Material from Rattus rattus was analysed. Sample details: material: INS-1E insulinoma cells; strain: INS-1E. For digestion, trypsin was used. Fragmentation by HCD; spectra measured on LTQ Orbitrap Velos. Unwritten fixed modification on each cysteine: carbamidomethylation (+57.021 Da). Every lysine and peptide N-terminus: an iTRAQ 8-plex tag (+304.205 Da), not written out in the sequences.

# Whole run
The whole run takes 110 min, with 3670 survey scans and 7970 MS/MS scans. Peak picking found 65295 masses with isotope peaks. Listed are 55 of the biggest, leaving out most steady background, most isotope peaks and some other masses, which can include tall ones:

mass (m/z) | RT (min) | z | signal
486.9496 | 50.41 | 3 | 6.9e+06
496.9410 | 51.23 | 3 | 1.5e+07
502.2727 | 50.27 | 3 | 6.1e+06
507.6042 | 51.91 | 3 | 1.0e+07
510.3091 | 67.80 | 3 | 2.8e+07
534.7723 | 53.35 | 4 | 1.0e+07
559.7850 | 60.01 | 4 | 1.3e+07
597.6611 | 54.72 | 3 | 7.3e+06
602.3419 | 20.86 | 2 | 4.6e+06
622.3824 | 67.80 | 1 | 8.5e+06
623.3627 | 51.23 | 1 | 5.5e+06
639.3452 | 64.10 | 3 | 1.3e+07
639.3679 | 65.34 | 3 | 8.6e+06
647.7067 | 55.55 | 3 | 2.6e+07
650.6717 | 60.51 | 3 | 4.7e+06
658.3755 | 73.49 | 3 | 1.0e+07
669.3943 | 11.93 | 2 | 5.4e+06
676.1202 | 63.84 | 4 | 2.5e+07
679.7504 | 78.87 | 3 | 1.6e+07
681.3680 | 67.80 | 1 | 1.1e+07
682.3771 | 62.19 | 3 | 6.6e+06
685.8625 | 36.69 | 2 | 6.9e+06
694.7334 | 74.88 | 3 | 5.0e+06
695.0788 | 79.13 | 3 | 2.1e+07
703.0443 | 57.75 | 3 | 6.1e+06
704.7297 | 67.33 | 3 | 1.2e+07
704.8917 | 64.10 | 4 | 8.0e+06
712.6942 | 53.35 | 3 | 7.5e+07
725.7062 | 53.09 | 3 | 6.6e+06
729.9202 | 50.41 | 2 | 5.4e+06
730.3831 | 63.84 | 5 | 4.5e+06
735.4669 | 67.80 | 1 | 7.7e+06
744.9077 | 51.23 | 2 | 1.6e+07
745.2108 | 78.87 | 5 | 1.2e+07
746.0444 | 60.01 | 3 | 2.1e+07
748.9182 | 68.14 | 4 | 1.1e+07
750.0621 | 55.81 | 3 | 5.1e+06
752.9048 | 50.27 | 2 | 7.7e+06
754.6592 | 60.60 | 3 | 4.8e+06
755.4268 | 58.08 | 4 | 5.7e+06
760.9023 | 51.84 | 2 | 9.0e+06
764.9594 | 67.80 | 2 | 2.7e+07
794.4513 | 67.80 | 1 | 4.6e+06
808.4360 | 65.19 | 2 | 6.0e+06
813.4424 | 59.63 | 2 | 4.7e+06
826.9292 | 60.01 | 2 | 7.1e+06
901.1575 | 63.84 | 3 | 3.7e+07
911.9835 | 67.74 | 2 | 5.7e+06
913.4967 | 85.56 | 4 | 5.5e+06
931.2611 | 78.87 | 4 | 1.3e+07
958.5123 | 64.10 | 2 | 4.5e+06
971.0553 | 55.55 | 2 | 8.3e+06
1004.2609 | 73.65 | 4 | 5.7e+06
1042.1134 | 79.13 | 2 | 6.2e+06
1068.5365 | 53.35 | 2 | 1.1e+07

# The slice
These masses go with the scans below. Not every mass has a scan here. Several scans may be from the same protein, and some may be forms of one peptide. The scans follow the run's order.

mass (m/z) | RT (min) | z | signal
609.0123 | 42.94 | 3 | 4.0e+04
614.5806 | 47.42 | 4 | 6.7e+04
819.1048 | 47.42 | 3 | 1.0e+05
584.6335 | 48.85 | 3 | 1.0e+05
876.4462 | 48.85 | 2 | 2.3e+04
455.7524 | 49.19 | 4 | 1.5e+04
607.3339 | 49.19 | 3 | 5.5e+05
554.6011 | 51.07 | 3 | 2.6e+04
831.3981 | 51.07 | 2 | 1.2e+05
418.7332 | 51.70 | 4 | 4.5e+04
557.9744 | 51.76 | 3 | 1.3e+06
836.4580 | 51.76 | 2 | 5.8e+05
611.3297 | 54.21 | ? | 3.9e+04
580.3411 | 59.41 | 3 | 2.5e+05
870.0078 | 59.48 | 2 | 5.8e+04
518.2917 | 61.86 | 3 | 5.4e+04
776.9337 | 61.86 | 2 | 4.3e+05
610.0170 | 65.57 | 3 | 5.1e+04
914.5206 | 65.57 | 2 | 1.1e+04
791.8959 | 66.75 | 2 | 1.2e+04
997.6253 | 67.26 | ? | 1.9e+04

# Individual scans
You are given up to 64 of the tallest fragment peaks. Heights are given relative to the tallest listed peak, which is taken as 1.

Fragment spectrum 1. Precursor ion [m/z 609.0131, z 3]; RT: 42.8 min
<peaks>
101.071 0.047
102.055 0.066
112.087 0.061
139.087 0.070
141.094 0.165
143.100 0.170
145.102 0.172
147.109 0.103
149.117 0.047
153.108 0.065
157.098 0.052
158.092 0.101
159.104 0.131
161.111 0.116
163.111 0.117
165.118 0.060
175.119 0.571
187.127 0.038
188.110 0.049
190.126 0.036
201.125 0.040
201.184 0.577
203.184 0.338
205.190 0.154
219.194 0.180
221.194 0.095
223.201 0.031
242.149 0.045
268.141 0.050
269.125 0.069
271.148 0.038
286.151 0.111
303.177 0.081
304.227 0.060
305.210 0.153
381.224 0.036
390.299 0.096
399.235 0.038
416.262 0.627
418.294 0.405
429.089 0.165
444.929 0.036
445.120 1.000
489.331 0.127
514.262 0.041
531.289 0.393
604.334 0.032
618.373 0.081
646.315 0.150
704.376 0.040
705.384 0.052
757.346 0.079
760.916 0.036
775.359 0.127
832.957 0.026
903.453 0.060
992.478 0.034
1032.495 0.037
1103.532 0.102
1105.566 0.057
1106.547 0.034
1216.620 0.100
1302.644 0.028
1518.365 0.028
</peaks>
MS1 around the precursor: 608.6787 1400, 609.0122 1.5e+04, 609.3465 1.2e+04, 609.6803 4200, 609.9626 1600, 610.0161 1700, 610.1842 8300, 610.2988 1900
Top candidate: IAEKEDDLQR, 99%
Assignments:
<peaks>
101.071 0.047 = Imm-Q
102.055 0.066 = Imm-E
112.087 0.061 = Imm-R-NH3
139.087 0.070 = ?
141.094 0.165 = ?
143.100 0.170 = ?
145.102 0.172 = ?
147.109 0.103 = ?
149.117 0.047 = ?
153.108 0.065 = ?
157.098 0.052 = ?
158.092 0.101 = y(1)-NH3
159.104 0.131 = ?
161.111 0.116 = ?
163.111 0.117 = ?
165.118 0.060 = ?
175.119 0.571 = y(1)
187.127 0.038 = ?
188.110 0.049 = ?
190.126 0.036 = ?
201.125 0.040 = ?
201.184 0.577 = ?
203.184 0.338 = ?
205.190 0.154 = ?
219.194 0.180 = ?
221.194 0.095 = ?
223.201 0.031 = ?
242.149 0.045 = ?
268.141 0.050 = ?
269.125 0.069 = ?
271.148 0.038 = ?
286.151 0.111 = y(2)-NH3
303.177 0.081 = y(2)
304.227 0.060 = ?
305.210 0.153 = intact tag
381.224 0.036 = ?
390.299 0.096 = a(1)
399.235 0.038 = y(3)-NH3
416.262 0.627 = y(3)
418.294 0.405 = b(1)
429.089 0.165 = ?
444.929 0.036 = ?
445.120 1.000 = ?
489.331 0.127 = b(2)
514.262 0.041 = y(4)-NH3
531.289 0.393 = y(4)
604.334 0.032 = y(7)²⁺
618.373 0.081 = b(3)
646.315 0.150 = y(5)
704.376 0.040 = y(9)²⁺
705.384 0.052 = b(7)²⁺
757.346 0.079 = y(6)-H2O
760.916 0.036 = ?
775.359 0.127 = y(6)
832.957 0.026 = ?
903.453 0.060 = ?
992.478 0.034 = ?
1032.495 0.037 = ?
1103.532 0.102 = ?
1105.566 0.057 = ?
1106.547 0.034 = ?
1216.620 0.100 = ?
1302.644 0.028 = ?
1518.365 0.028 = ?
</peaks>

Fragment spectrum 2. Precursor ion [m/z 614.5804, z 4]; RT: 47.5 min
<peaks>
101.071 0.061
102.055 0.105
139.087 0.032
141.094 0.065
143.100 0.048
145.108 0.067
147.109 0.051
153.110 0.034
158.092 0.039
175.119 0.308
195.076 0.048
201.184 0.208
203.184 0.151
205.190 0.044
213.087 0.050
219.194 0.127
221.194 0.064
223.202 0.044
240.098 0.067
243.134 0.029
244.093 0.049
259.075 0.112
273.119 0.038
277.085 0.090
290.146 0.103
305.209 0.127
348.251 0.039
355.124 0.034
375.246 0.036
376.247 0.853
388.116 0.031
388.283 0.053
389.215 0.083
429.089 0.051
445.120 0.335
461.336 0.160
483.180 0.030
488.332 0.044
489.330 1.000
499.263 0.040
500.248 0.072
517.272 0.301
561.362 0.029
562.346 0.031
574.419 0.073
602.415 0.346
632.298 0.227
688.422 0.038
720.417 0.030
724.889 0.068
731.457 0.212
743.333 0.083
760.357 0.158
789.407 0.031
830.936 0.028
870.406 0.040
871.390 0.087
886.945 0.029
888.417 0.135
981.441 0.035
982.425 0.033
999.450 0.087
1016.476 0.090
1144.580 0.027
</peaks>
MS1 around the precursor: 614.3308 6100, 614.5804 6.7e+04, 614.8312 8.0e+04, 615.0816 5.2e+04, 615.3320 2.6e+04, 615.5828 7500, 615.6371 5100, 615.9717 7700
Top candidate: ALIEM[Oxidation]EKQQQDQVDR, 99%
Assignments:
<peaks>
101.071 0.061 = Imm-Q
102.055 0.105 = Imm-E
139.087 0.032 = ?
141.094 0.065 = ?
143.100 0.048 = ?
145.108 0.067 = ?
147.109 0.051 = ?
153.110 0.034 = ?
158.092 0.039 = y(1)-NH3
175.119 0.308 = y(1)
195.076 0.048 = ?
201.184 0.208 = ?
203.184 0.151 = ?
205.190 0.044 = ?
213.087 0.050 = ?
219.194 0.127 = ?
221.194 0.064 = ?
223.202 0.044 = ?
240.098 0.067 = ?
243.134 0.029 = int(IE)
244.093 0.049 = int(QD)
259.075 0.112 = int(EM[Oxidation]-H2O)
273.119 0.038 = y(2)-NH3
277.085 0.090 = int(EM[Oxidation])
290.146 0.103 = y(2)
305.209 0.127 = intact tag
348.251 0.039 = a(1)
355.124 0.034 = ?
375.246 0.036 = ?
376.247 0.853 = b(1)
388.116 0.031 = ?
388.283 0.053 = ?
389.215 0.083 = y(3)
429.089 0.051 = ?
445.120 0.335 = ?
461.336 0.160 = a(2)
483.180 0.030 = ?
488.332 0.044 = ?
489.330 1.000 = b(2)
499.263 0.040 = y(4)-H2O
500.248 0.072 = y(4)-NH3
517.272 0.301 = y(4)
561.362 0.029 = int(KQ)
562.346 0.031 = int(EK)
574.419 0.073 = a(3)
602.415 0.346 = b(3)
632.298 0.227 = y(5)
688.422 0.038 = ?
720.417 0.030 = b(7)²⁺
724.889 0.068 = y(9)²⁺
731.457 0.212 = b(4)
743.333 0.083 = y(6)-NH3
760.357 0.158 = y(6)
789.407 0.031 = y(10)²⁺
830.936 0.028 = ?
870.406 0.040 = y(7)-H2O
871.390 0.087 = y(7)-NH3
886.945 0.029 = ?
888.417 0.135 = y(7)
981.441 0.035 = ?
982.425 0.033 = ?
999.450 0.087 = y(8)-NH3
1016.476 0.090 = y(8)
1144.580 0.027 = ?
</peaks>

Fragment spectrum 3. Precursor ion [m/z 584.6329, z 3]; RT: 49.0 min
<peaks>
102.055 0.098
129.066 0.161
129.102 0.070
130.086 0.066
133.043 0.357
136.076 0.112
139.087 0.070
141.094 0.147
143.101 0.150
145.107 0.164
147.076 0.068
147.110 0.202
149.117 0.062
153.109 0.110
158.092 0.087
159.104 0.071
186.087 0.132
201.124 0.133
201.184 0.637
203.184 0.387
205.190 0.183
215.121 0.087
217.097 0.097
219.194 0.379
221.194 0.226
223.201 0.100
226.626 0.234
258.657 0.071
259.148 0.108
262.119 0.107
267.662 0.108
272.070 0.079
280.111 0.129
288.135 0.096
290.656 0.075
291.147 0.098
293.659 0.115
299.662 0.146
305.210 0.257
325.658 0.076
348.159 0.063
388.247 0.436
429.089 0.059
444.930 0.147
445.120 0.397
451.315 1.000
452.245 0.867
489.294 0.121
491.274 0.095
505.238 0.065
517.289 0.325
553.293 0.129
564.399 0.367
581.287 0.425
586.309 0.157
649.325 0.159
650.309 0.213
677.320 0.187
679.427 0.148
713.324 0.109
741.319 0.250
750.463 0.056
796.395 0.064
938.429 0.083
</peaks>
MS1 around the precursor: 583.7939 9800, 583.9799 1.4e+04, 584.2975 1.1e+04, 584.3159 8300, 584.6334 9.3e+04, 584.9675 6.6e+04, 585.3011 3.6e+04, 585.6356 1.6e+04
Top candidate: M[Oxidation]ECFNADLK, 99%
Assignments:
<peaks>
102.055 0.098 = Imm-E
129.066 0.161 = ?
129.102 0.070 = ?
130.086 0.066 = ?
133.043 0.357 = Imm-C(cam)
136.076 0.112 = ?
139.087 0.070 = ?
141.094 0.147 = ?
143.101 0.150 = ?
145.107 0.164 = ?
147.076 0.068 = ?
147.110 0.202 = ?
149.117 0.062 = ?
153.109 0.110 = ?
158.092 0.087 = ?
159.104 0.071 = ?
186.087 0.132 = ?
201.124 0.133 = ?
201.184 0.637 = ?
203.184 0.387 = ?
205.190 0.183 = ?
215.121 0.087 = ?
217.097 0.097 = ?
219.194 0.379 = ?
221.194 0.226 = ?
223.201 0.100 = ?
226.626 0.234 = ?
258.657 0.071 = ?
259.148 0.108 = ?
262.119 0.107 = ?
267.662 0.108 = ?
272.070 0.079 = ?
280.111 0.129 = ?
288.135 0.096 = ?
290.656 0.075 = ?
291.147 0.098 = ?
293.659 0.115 = ?
299.662 0.146 = ?
305.210 0.257 = intact tag
325.658 0.076 = ?
348.159 0.063 = ?
388.247 0.436 = ?
429.089 0.059 = ?
444.930 0.147 = ?
445.120 0.397 = ?
451.315 1.000 = y(1)
452.245 0.867 = b(1)
489.294 0.121 = ?
491.274 0.095 = ?
505.238 0.065 = ?
517.289 0.325 = b(2)-CH4SO
553.293 0.129 = a(2)
564.399 0.367 = y(2)
581.287 0.425 = b(2)
586.309 0.157 = y(7)²⁺
649.325 0.159 = ?
650.309 0.213 = ?
677.320 0.187 = b(3)-CH4SO
679.427 0.148 = y(3)
713.324 0.109 = a(3)
741.319 0.250 = b(3)
750.463 0.056 = y(4)
796.395 0.064 = ?
938.429 0.083 = b(5)-CH4SO
</peaks>

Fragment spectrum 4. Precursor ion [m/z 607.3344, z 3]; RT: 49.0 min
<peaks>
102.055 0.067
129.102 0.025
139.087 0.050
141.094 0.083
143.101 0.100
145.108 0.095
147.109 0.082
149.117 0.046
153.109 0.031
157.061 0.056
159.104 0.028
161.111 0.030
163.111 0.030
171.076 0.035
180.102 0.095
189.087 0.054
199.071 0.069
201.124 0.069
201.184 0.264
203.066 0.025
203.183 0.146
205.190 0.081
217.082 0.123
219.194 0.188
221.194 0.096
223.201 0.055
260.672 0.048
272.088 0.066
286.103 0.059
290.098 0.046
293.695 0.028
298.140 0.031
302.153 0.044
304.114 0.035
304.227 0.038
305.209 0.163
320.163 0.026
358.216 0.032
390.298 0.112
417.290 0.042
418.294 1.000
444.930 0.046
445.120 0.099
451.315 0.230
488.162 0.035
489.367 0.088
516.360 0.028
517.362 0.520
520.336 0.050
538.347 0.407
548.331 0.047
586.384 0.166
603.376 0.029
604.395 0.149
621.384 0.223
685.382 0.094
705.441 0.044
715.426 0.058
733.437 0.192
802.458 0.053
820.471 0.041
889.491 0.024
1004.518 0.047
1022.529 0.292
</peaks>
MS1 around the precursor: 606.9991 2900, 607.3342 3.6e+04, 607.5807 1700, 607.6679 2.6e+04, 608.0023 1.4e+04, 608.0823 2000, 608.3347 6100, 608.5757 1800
Top candidate: LVSESSDIM[Oxidation]SK, 99%
Assignments:
<peaks>
102.055 0.067 = Imm-E
129.102 0.025 = ?
139.087 0.050 = ?
141.094 0.083 = ?
143.101 0.100 = ?
145.108 0.095 = ?
147.109 0.082 = ?
149.117 0.046 = ?
153.109 0.031 = ?
157.061 0.056 = ?
159.104 0.028 = ?
161.111 0.030 = ?
163.111 0.030 = ?
171.076 0.035 = ?
180.102 0.095 = ?
189.087 0.054 = int(SE-CO)
199.071 0.069 = int(SE-H2O)
201.124 0.069 = ?
201.184 0.264 = ?
203.066 0.025 = int(SD)
203.183 0.146 = ?
205.190 0.081 = ?
217.082 0.123 = int(SE)
219.194 0.188 = ?
221.194 0.096 = ?
223.201 0.055 = ?
260.672 0.048 = y(2)-H2O²⁺
272.088 0.066 = int(SSD-H2O)
286.103 0.059 = int(SES-H2O)
290.098 0.046 = int(SSD)
293.695 0.028 = ?
298.140 0.031 = ?
302.153 0.044 = ?
304.114 0.035 = int(SES)
304.227 0.038 = ?
305.209 0.163 = intact tag
320.163 0.026 = ?
358.216 0.032 = ?
390.298 0.112 = a(1)
417.290 0.042 = ?
418.294 1.000 = b(1)
444.930 0.046 = ?
445.120 0.099 = ?
451.315 0.230 = y(1)
488.162 0.035 = ?
489.367 0.088 = a(2)
516.360 0.028 = ?
517.362 0.520 = b(2)
520.336 0.050 = y(2)-H2O
538.347 0.407 = y(2)
548.331 0.047 = ?
586.384 0.166 = b(3)-H2O
603.376 0.029 = ?
604.395 0.149 = b(3)
621.384 0.223 = y(3)-CH4SO
685.382 0.094 = y(3)
705.441 0.044 = a(4)
715.426 0.058 = b(4)-H2O
733.437 0.192 = b(4)
802.458 0.053 = b(5)-H2O
820.471 0.041 = b(5)
889.491 0.024 = b(6)-H2O
1004.518 0.047 = b(7)-H2O
1022.529 0.292 = b(7)
</peaks>

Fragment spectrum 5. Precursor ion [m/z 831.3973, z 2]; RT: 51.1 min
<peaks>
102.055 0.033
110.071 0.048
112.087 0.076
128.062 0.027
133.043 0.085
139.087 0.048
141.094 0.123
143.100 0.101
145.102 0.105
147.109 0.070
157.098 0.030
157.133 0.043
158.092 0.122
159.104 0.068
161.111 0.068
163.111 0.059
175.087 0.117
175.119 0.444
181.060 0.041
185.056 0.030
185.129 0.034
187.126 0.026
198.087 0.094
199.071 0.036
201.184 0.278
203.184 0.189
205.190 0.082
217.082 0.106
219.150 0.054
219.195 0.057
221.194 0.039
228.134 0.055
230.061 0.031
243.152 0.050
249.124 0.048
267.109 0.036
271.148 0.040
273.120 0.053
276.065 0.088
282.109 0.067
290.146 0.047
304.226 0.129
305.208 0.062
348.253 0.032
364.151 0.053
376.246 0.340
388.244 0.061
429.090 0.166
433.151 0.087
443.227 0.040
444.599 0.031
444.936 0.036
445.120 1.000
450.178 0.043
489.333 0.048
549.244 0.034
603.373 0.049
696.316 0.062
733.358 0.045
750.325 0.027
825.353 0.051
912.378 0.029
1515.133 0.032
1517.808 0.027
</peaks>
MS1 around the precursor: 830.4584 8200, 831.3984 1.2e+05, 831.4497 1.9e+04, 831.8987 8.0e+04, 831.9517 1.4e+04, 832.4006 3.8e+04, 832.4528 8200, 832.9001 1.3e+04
Top candidate: ALNM[Oxidation]SEFVCDR, 99%
Assignments:
<peaks>
102.055 0.033 = Imm-E
110.071 0.048 = ?
112.087 0.076 = Imm-R-NH3
128.062 0.027 = ?
133.043 0.085 = Imm-C(cam)
139.087 0.048 = ?
141.094 0.123 = ?
143.100 0.101 = ?
145.102 0.105 = ?
147.109 0.070 = ?
157.098 0.030 = ?
157.133 0.043 = ?
158.092 0.122 = y(1)-NH3
159.104 0.068 = ?
161.111 0.068 = ?
163.111 0.059 = ?
175.087 0.117 = ?
175.119 0.444 = y(1)
181.060 0.041 = ?
185.056 0.030 = ?
185.129 0.034 = ?
187.126 0.026 = ?
198.087 0.094 = ?
199.071 0.036 = ?
201.184 0.278 = ?
203.184 0.189 = ?
205.190 0.082 = ?
217.082 0.106 = ?
219.150 0.054 = ?
219.195 0.057 = ?
221.194 0.039 = ?
228.134 0.055 = ?
230.061 0.031 = ?
243.152 0.050 = ?
249.124 0.048 = ?
267.109 0.036 = ?
271.148 0.040 = ?
273.120 0.053 = y(2)-NH3
276.065 0.088 = ?
282.109 0.067 = ?
290.146 0.047 = y(2)
304.226 0.129 = ?
305.208 0.062 = intact tag
348.253 0.032 = a(1)
364.151 0.053 = int(SEF)
376.246 0.340 = b(1)
388.244 0.061 = ?
429.090 0.166 = ?
433.151 0.087 = y(3)-NH3
443.227 0.040 = ?
444.599 0.031 = ?
444.936 0.036 = ?
445.120 1.000 = ?
450.178 0.043 = y(3)
489.333 0.048 = b(2)
549.244 0.034 = y(4)
603.373 0.049 = b(3)
696.316 0.062 = y(5)
733.358 0.045 = ?
750.325 0.027 = ?
825.353 0.051 = y(6)
912.378 0.029 = y(7)
1515.133 0.032 = ?
1517.808 0.027 = ?
</peaks>

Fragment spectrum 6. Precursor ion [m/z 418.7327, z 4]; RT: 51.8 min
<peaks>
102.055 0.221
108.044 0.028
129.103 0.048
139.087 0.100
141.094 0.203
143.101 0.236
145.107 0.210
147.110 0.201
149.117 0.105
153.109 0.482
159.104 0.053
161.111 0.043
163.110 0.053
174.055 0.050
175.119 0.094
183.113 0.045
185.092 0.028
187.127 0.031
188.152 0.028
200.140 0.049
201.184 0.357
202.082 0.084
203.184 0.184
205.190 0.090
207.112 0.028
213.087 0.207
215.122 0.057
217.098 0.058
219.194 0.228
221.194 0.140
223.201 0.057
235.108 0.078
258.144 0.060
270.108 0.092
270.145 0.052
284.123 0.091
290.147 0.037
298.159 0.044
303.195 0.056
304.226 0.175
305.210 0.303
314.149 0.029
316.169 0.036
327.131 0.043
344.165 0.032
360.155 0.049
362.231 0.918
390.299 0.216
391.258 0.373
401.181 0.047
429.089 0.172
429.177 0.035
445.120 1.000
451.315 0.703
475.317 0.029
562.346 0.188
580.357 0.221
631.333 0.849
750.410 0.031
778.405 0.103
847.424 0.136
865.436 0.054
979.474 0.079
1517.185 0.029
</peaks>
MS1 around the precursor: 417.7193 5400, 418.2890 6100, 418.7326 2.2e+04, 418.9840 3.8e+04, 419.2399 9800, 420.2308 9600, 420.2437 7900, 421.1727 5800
Top candidate: GGPDFSNLEK, 99%
Assignments:
<peaks>
102.055 0.221 = Imm-E
108.044 0.028 = ?
129.103 0.048 = ?
139.087 0.100 = ?
141.094 0.203 = ?
143.101 0.236 = ?
145.107 0.210 = ?
147.110 0.201 = ?
149.117 0.105 = ?
153.109 0.482 = ?
159.104 0.053 = ?
161.111 0.043 = ?
163.110 0.053 = ?
174.055 0.050 = ?
175.119 0.094 = ?
183.113 0.045 = ?
185.092 0.028 = ?
187.127 0.031 = ?
188.152 0.028 = ?
200.140 0.049 = ?
201.184 0.357 = ?
202.082 0.084 = ?
203.184 0.184 = ?
205.190 0.090 = ?
207.112 0.028 = ?
213.087 0.207 = ?
215.122 0.057 = ?
217.098 0.058 = ?
219.194 0.228 = ?
221.194 0.140 = ?
223.201 0.057 = ?
235.108 0.078 = ?
258.144 0.060 = ?
270.108 0.092 = int(GPD)
270.145 0.052 = ?
284.123 0.091 = ?
290.147 0.037 = ?
298.159 0.044 = ?
303.195 0.056 = ?
304.226 0.175 = ?
305.210 0.303 = intact tag
314.149 0.029 = ?
316.169 0.036 = ?
327.131 0.043 = ?
344.165 0.032 = ?
360.155 0.049 = int(PDF)
362.231 0.918 = b(1)
390.299 0.216 = ?
391.258 0.373 = a(2)
401.181 0.047 = ?
429.089 0.172 = ?
429.177 0.035 = ?
445.120 1.000 = ?
451.315 0.703 = y(1)
475.317 0.029 = ?
562.346 0.188 = y(2)-H2O
580.357 0.221 = y(2)
631.333 0.849 = b(4)
750.410 0.031 = a(5)
778.405 0.103 = b(5)
847.424 0.136 = b(6)-H2O
865.436 0.054 = b(6)
979.474 0.079 = b(7)
1517.185 0.029 = ?
</peaks>

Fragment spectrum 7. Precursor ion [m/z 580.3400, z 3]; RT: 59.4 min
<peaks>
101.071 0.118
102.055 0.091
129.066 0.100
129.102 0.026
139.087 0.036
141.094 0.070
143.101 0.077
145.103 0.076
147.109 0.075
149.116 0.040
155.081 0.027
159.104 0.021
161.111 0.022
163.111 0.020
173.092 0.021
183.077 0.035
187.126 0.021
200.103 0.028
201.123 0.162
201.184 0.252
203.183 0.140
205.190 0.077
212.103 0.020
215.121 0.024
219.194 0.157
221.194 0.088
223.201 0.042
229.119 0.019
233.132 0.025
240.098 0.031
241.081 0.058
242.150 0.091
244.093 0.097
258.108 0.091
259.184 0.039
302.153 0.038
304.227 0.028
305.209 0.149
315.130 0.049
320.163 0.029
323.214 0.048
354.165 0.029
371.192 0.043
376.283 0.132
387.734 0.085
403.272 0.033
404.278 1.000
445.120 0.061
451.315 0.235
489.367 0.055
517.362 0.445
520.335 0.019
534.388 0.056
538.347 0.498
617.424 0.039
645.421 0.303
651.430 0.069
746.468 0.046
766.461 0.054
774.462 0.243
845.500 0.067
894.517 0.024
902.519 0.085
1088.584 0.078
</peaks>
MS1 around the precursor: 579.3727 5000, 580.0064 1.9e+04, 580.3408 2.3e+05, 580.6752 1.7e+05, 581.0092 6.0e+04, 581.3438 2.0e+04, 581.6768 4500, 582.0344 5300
Top candidate: VLQEAGADISK, 99%
Assignments:
<peaks>
101.071 0.118 = Imm-Q
102.055 0.091 = Imm-E
129.066 0.100 = int(AG)
129.102 0.026 = ?
139.087 0.036 = ?
141.094 0.070 = ?
143.101 0.077 = ?
145.103 0.076 = ?
147.109 0.075 = ?
149.116 0.040 = ?
155.081 0.027 = ?
159.104 0.021 = ?
161.111 0.022 = ?
163.111 0.020 = ?
173.092 0.021 = ?
183.077 0.035 = ?
187.126 0.021 = ?
200.103 0.028 = int(AGA)
201.123 0.162 = int(IS)
201.184 0.252 = ?
203.183 0.140 = ?
205.190 0.077 = ?
212.103 0.020 = ?
215.121 0.024 = ?
219.194 0.157 = ?
221.194 0.088 = ?
223.201 0.042 = ?
229.119 0.019 = int(DI)
233.132 0.025 = ?
240.098 0.031 = int(QE-H2O)
241.081 0.058 = ?
242.150 0.091 = int(LQ)
244.093 0.097 = int(GAD)
258.108 0.091 = int(QE)
259.184 0.039 = ?
302.153 0.038 = ?
304.227 0.028 = ?
305.209 0.149 = intact tag
315.130 0.049 = int(AGAD)
320.163 0.029 = ?
323.214 0.048 = ?
354.165 0.029 = ?
371.192 0.043 = int(LQE)
376.283 0.132 = a(1)
387.734 0.085 = ?
403.272 0.033 = ?
404.278 1.000 = b(1)
445.120 0.061 = ?
451.315 0.235 = y(1)
489.367 0.055 = a(2)
517.362 0.445 = b(2)
520.335 0.019 = y(2)-H2O
534.388 0.056 = ?
538.347 0.498 = y(2)
617.424 0.039 = a(3)
645.421 0.303 = b(3)
651.430 0.069 = y(3)
746.468 0.046 = a(4)
766.461 0.054 = y(4)
774.462 0.243 = b(4)
845.500 0.067 = b(5)
894.517 0.024 = y(6)
902.519 0.085 = b(6)
1088.584 0.078 = b(8)
</peaks>

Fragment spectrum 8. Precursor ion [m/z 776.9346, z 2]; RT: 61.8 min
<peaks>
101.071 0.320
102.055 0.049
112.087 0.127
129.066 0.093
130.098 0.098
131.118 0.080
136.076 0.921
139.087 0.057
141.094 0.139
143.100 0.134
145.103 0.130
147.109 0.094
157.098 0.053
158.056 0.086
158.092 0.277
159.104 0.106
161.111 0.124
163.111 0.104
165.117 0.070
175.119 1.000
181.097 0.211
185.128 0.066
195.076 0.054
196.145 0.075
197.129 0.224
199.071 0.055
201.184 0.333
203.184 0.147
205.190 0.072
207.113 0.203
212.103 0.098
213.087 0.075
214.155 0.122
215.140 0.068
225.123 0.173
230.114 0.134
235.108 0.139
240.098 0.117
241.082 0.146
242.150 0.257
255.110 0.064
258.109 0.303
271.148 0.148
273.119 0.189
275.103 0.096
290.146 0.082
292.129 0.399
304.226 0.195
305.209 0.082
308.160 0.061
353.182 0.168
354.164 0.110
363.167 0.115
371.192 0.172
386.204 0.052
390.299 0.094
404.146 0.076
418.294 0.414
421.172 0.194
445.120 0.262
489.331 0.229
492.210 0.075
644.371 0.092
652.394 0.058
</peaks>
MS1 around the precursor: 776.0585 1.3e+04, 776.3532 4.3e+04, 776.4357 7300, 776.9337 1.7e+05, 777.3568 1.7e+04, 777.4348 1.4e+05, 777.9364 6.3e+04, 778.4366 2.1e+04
Top candidate: LAYQELQIDR, 99%
Assignments:
<peaks>
101.071 0.320 = Imm-Q
102.055 0.049 = Imm-E
112.087 0.127 = Imm-R-NH3
129.066 0.093 = ?
130.098 0.098 = ?
131.118 0.080 = ?
136.076 0.921 = Imm-Y
139.087 0.057 = ?
141.094 0.139 = ?
143.100 0.134 = ?
145.103 0.130 = ?
147.109 0.094 = ?
157.098 0.053 = ?
158.056 0.086 = ?
158.092 0.277 = y(1)-NH3
159.104 0.106 = ?
161.111 0.124 = ?
163.111 0.104 = ?
165.117 0.070 = ?
175.119 1.000 = y(1)
181.097 0.211 = ?
185.128 0.066 = ?
195.076 0.054 = ?
196.145 0.075 = ?
197.129 0.224 = ?
199.071 0.055 = ?
201.184 0.333 = ?
203.184 0.147 = ?
205.190 0.072 = ?
207.113 0.203 = ?
212.103 0.098 = ?
213.087 0.075 = ?
214.155 0.122 = ?
215.140 0.068 = ?
225.123 0.173 = ?
230.114 0.134 = ?
235.108 0.139 = ?
240.098 0.117 = ?
241.082 0.146 = ?
242.150 0.257 = ?
255.110 0.064 = ?
258.109 0.303 = ?
271.148 0.148 = ?
273.119 0.189 = y(2)-NH3
275.103 0.096 = ?
290.146 0.082 = y(2)
292.129 0.399 = ?
304.226 0.195 = ?
305.209 0.082 = intact tag
308.160 0.061 = ?
353.182 0.168 = int(QEL-H2O)
354.164 0.110 = ?
363.167 0.115 = int(AYQ)
371.192 0.172 = int(QEL)
386.204 0.052 = y(3)-NH3
390.299 0.094 = a(1)
404.146 0.076 = ?
418.294 0.414 = b(1)
421.172 0.194 = int(YQE)
445.120 0.262 = ?
489.331 0.229 = b(2)
492.210 0.075 = int(AYQE)
644.371 0.092 = y(5)
652.394 0.058 = b(3)
</peaks>

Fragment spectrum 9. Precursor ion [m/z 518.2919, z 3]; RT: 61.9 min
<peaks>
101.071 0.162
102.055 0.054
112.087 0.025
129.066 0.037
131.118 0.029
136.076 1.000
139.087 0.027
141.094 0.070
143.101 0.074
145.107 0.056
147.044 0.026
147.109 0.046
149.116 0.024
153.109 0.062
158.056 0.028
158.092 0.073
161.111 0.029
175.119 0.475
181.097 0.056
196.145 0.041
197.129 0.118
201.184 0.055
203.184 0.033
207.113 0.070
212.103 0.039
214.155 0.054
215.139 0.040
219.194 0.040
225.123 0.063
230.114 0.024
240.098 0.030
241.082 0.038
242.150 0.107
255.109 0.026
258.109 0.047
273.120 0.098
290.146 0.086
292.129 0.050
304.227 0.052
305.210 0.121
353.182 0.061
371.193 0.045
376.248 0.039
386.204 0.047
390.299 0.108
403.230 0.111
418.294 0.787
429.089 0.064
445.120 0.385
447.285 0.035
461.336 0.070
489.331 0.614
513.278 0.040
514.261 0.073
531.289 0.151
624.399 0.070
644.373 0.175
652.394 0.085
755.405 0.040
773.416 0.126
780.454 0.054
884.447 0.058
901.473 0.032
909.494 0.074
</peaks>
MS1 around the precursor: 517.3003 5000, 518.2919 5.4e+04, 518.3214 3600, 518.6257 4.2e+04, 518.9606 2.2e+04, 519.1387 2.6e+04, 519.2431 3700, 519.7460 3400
Same neutral mass as scan 8, at another charge and at about the same time. Recurring here: that scan's b(1), b(2), b(3), y(1), y(2) and y(5).
Top candidate: LAYQELQIDR, 99%
Assignments:
<peaks>
101.071 0.162 = Imm-Q
102.055 0.054 = Imm-E
112.087 0.025 = Imm-R-NH3
129.066 0.037 = ?
131.118 0.029 = ?
136.076 1.000 = Imm-Y
139.087 0.027 = ?
141.094 0.070 = ?
143.101 0.074 = ?
145.107 0.056 = ?
147.044 0.026 = ?
147.109 0.046 = ?
149.116 0.024 = ?
153.109 0.062 = ?
158.056 0.028 = ?
158.092 0.073 = y(1)-NH3
161.111 0.029 = ?
175.119 0.475 = y(1)
181.097 0.056 = ?
196.145 0.041 = ?
197.129 0.118 = ?
201.184 0.055 = ?
203.184 0.033 = ?
207.113 0.070 = ?
212.103 0.039 = ?
214.155 0.054 = int(LQ-CO)
215.139 0.040 = ?
219.194 0.040 = ?
225.123 0.063 = ?
230.114 0.024 = int(QE-CO)
240.098 0.030 = int(QE-H2O)
241.082 0.038 = ?
242.150 0.107 = int(LQ)
255.109 0.026 = ?
258.109 0.047 = int(QE)
273.120 0.098 = y(2)-NH3
290.146 0.086 = y(2)
292.129 0.050 = int(YQ)
304.227 0.052 = ?
305.210 0.121 = intact tag
353.182 0.061 = int(QEL-H2O)
371.193 0.045 = int(QEL)
376.248 0.039 = ?
386.204 0.047 = y(3)-NH3
390.299 0.108 = a(1)
403.230 0.111 = y(3)
418.294 0.787 = b(1)
429.089 0.064 = ?
445.120 0.385 = ?
447.285 0.035 = ?
461.336 0.070 = a(2)
489.331 0.614 = b(2)
513.278 0.040 = y(4)-H2O
514.261 0.073 = y(4)-NH3
531.289 0.151 = y(4)
624.399 0.070 = a(3)
644.373 0.175 = y(5)
652.394 0.085 = b(3)
755.405 0.040 = y(6)-H2O
773.416 0.126 = y(6)
780.454 0.054 = b(4)
884.447 0.058 = y(7)-NH3
901.473 0.032 = y(7)
909.494 0.074 = b(5)
</peaks>

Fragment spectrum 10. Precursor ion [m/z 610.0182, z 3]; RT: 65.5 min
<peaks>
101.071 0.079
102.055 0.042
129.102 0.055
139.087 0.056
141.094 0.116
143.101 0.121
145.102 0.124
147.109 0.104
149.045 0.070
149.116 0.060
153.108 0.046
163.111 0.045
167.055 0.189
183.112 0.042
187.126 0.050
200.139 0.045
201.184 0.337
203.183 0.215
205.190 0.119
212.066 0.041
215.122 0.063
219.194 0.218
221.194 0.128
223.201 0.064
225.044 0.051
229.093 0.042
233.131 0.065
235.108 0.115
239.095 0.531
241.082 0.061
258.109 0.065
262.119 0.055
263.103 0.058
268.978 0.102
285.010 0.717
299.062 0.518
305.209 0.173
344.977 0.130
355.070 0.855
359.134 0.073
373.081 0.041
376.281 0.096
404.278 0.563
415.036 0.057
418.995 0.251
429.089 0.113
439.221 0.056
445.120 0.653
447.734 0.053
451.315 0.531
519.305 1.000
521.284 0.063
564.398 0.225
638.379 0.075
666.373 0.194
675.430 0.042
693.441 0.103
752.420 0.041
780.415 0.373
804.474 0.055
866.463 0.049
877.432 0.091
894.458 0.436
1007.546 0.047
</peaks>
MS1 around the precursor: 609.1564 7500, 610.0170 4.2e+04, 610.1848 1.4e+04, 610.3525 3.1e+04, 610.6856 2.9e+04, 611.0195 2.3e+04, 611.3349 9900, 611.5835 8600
Top candidate: VDFNNLQELK, 99%
Assignments:
<peaks>
101.071 0.079 = Imm-Q
102.055 0.042 = Imm-E
129.102 0.055 = ?
139.087 0.056 = ?
141.094 0.116 = ?
143.101 0.121 = ?
145.102 0.124 = ?
147.109 0.104 = ?
149.045 0.070 = ?
149.116 0.060 = ?
153.108 0.046 = ?
163.111 0.045 = ?
167.055 0.189 = ?
183.112 0.042 = ?
187.126 0.050 = ?
200.139 0.045 = ?
201.184 0.337 = ?
203.183 0.215 = ?
205.190 0.119 = ?
212.066 0.041 = ?
215.122 0.063 = ?
219.194 0.218 = ?
221.194 0.128 = ?
223.201 0.064 = ?
225.044 0.051 = ?
229.093 0.042 = ?
233.131 0.065 = ?
235.108 0.115 = ?
239.095 0.531 = ?
241.082 0.061 = ?
258.109 0.065 = ?
262.119 0.055 = ?
263.103 0.058 = ?
268.978 0.102 = ?
285.010 0.717 = ?
299.062 0.518 = ?
305.209 0.173 = intact tag
344.977 0.130 = ?
355.070 0.855 = ?
359.134 0.073 = ?
373.081 0.041 = ?
376.281 0.096 = a(1)
404.278 0.563 = b(1)
415.036 0.057 = ?
418.995 0.251 = ?
429.089 0.113 = ?
439.221 0.056 = ?
445.120 0.653 = ?
447.734 0.053 = ?
451.315 0.531 = y(1)
519.305 1.000 = b(2)
521.284 0.063 = ?
564.398 0.225 = y(2)
638.379 0.075 = a(3)
666.373 0.194 = b(3)
675.430 0.042 = y(3)-H2O
693.441 0.103 = y(3)
752.420 0.041 = a(4)
780.415 0.373 = b(4)
804.474 0.055 = y(4)-NH3
866.463 0.049 = a(5)
877.432 0.091 = b(5)-NH3
894.458 0.436 = b(5)
1007.546 0.047 = b(6)
</peaks>

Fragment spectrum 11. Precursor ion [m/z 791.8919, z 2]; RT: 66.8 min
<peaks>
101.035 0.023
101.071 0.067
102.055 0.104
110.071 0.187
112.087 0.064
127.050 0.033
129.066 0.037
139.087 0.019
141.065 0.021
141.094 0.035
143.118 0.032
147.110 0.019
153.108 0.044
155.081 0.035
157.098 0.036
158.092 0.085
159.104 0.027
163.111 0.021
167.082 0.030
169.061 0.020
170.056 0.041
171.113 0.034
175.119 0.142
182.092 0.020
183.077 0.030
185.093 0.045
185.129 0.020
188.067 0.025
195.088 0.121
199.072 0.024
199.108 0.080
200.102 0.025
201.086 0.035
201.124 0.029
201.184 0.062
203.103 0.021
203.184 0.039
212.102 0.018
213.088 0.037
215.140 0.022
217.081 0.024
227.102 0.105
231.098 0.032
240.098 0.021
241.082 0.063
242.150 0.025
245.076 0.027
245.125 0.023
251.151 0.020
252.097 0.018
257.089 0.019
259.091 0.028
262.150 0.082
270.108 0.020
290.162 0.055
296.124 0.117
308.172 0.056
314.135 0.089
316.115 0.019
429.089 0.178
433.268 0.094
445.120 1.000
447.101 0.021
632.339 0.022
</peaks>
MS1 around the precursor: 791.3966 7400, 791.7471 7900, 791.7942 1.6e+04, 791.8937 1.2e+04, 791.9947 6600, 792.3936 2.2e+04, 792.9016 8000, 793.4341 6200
Top candidate: not identified

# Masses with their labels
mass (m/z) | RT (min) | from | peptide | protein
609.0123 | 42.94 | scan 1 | IAEKEDDLQR | Golga4
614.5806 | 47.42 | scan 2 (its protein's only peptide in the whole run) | ALIEM[Oxidation]EKQQQDQVDR | Nono (rests on one peptide)
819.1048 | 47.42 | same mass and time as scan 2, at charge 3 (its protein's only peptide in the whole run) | ALIEM[Oxidation]EKQQQDQVDR | Nono (rests on one peptide)
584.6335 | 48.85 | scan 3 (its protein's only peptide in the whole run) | M[Oxidation]ECFNADLK | Snx30 (rests on one peptide)
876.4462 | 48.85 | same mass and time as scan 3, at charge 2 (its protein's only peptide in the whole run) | M[Oxidation]ECFNADLK | Snx30 (rests on one peptide)
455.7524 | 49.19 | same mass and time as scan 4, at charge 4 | LVSESSDIM[Oxidation]SK | Krt8 (or a close relative)
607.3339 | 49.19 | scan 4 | LVSESSDIM[Oxidation]SK | Krt8 (or a close relative)
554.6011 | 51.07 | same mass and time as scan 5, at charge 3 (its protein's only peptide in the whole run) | ALNM[Oxidation]SEFVCDR | Usp4 (rests on one peptide)
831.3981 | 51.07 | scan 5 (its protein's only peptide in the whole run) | ALNM[Oxidation]SEFVCDR | Usp4 (rests on one peptide)
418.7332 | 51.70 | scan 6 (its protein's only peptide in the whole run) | GGPDFSNLEK | Nudcd2 (rests on one peptide)
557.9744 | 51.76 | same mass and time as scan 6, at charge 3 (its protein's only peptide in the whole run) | GGPDFSNLEK | Nudcd2 (rests on one peptide)
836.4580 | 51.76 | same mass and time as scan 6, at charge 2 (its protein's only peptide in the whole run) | GGPDFSNLEK | Nudcd2 (rests on one peptide)
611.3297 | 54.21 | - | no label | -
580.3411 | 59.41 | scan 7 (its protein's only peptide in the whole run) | VLQEAGADISK | Pter (rests on one peptide)
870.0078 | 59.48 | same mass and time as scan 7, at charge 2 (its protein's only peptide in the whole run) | VLQEAGADISK | Pter (rests on one peptide)
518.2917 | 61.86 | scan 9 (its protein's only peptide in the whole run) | LAYQELQIDR | Arfgap2 (rests on one peptide)
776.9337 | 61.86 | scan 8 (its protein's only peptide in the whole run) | LAYQELQIDR | Arfgap2 (rests on one peptide)
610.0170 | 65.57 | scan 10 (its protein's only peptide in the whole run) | VDFNNLQELK | Prmt9 (rests on one peptide)
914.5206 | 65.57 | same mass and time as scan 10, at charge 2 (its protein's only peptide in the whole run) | VDFNNLQELK | Prmt9 (rests on one peptide)
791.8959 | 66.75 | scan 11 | no label | -
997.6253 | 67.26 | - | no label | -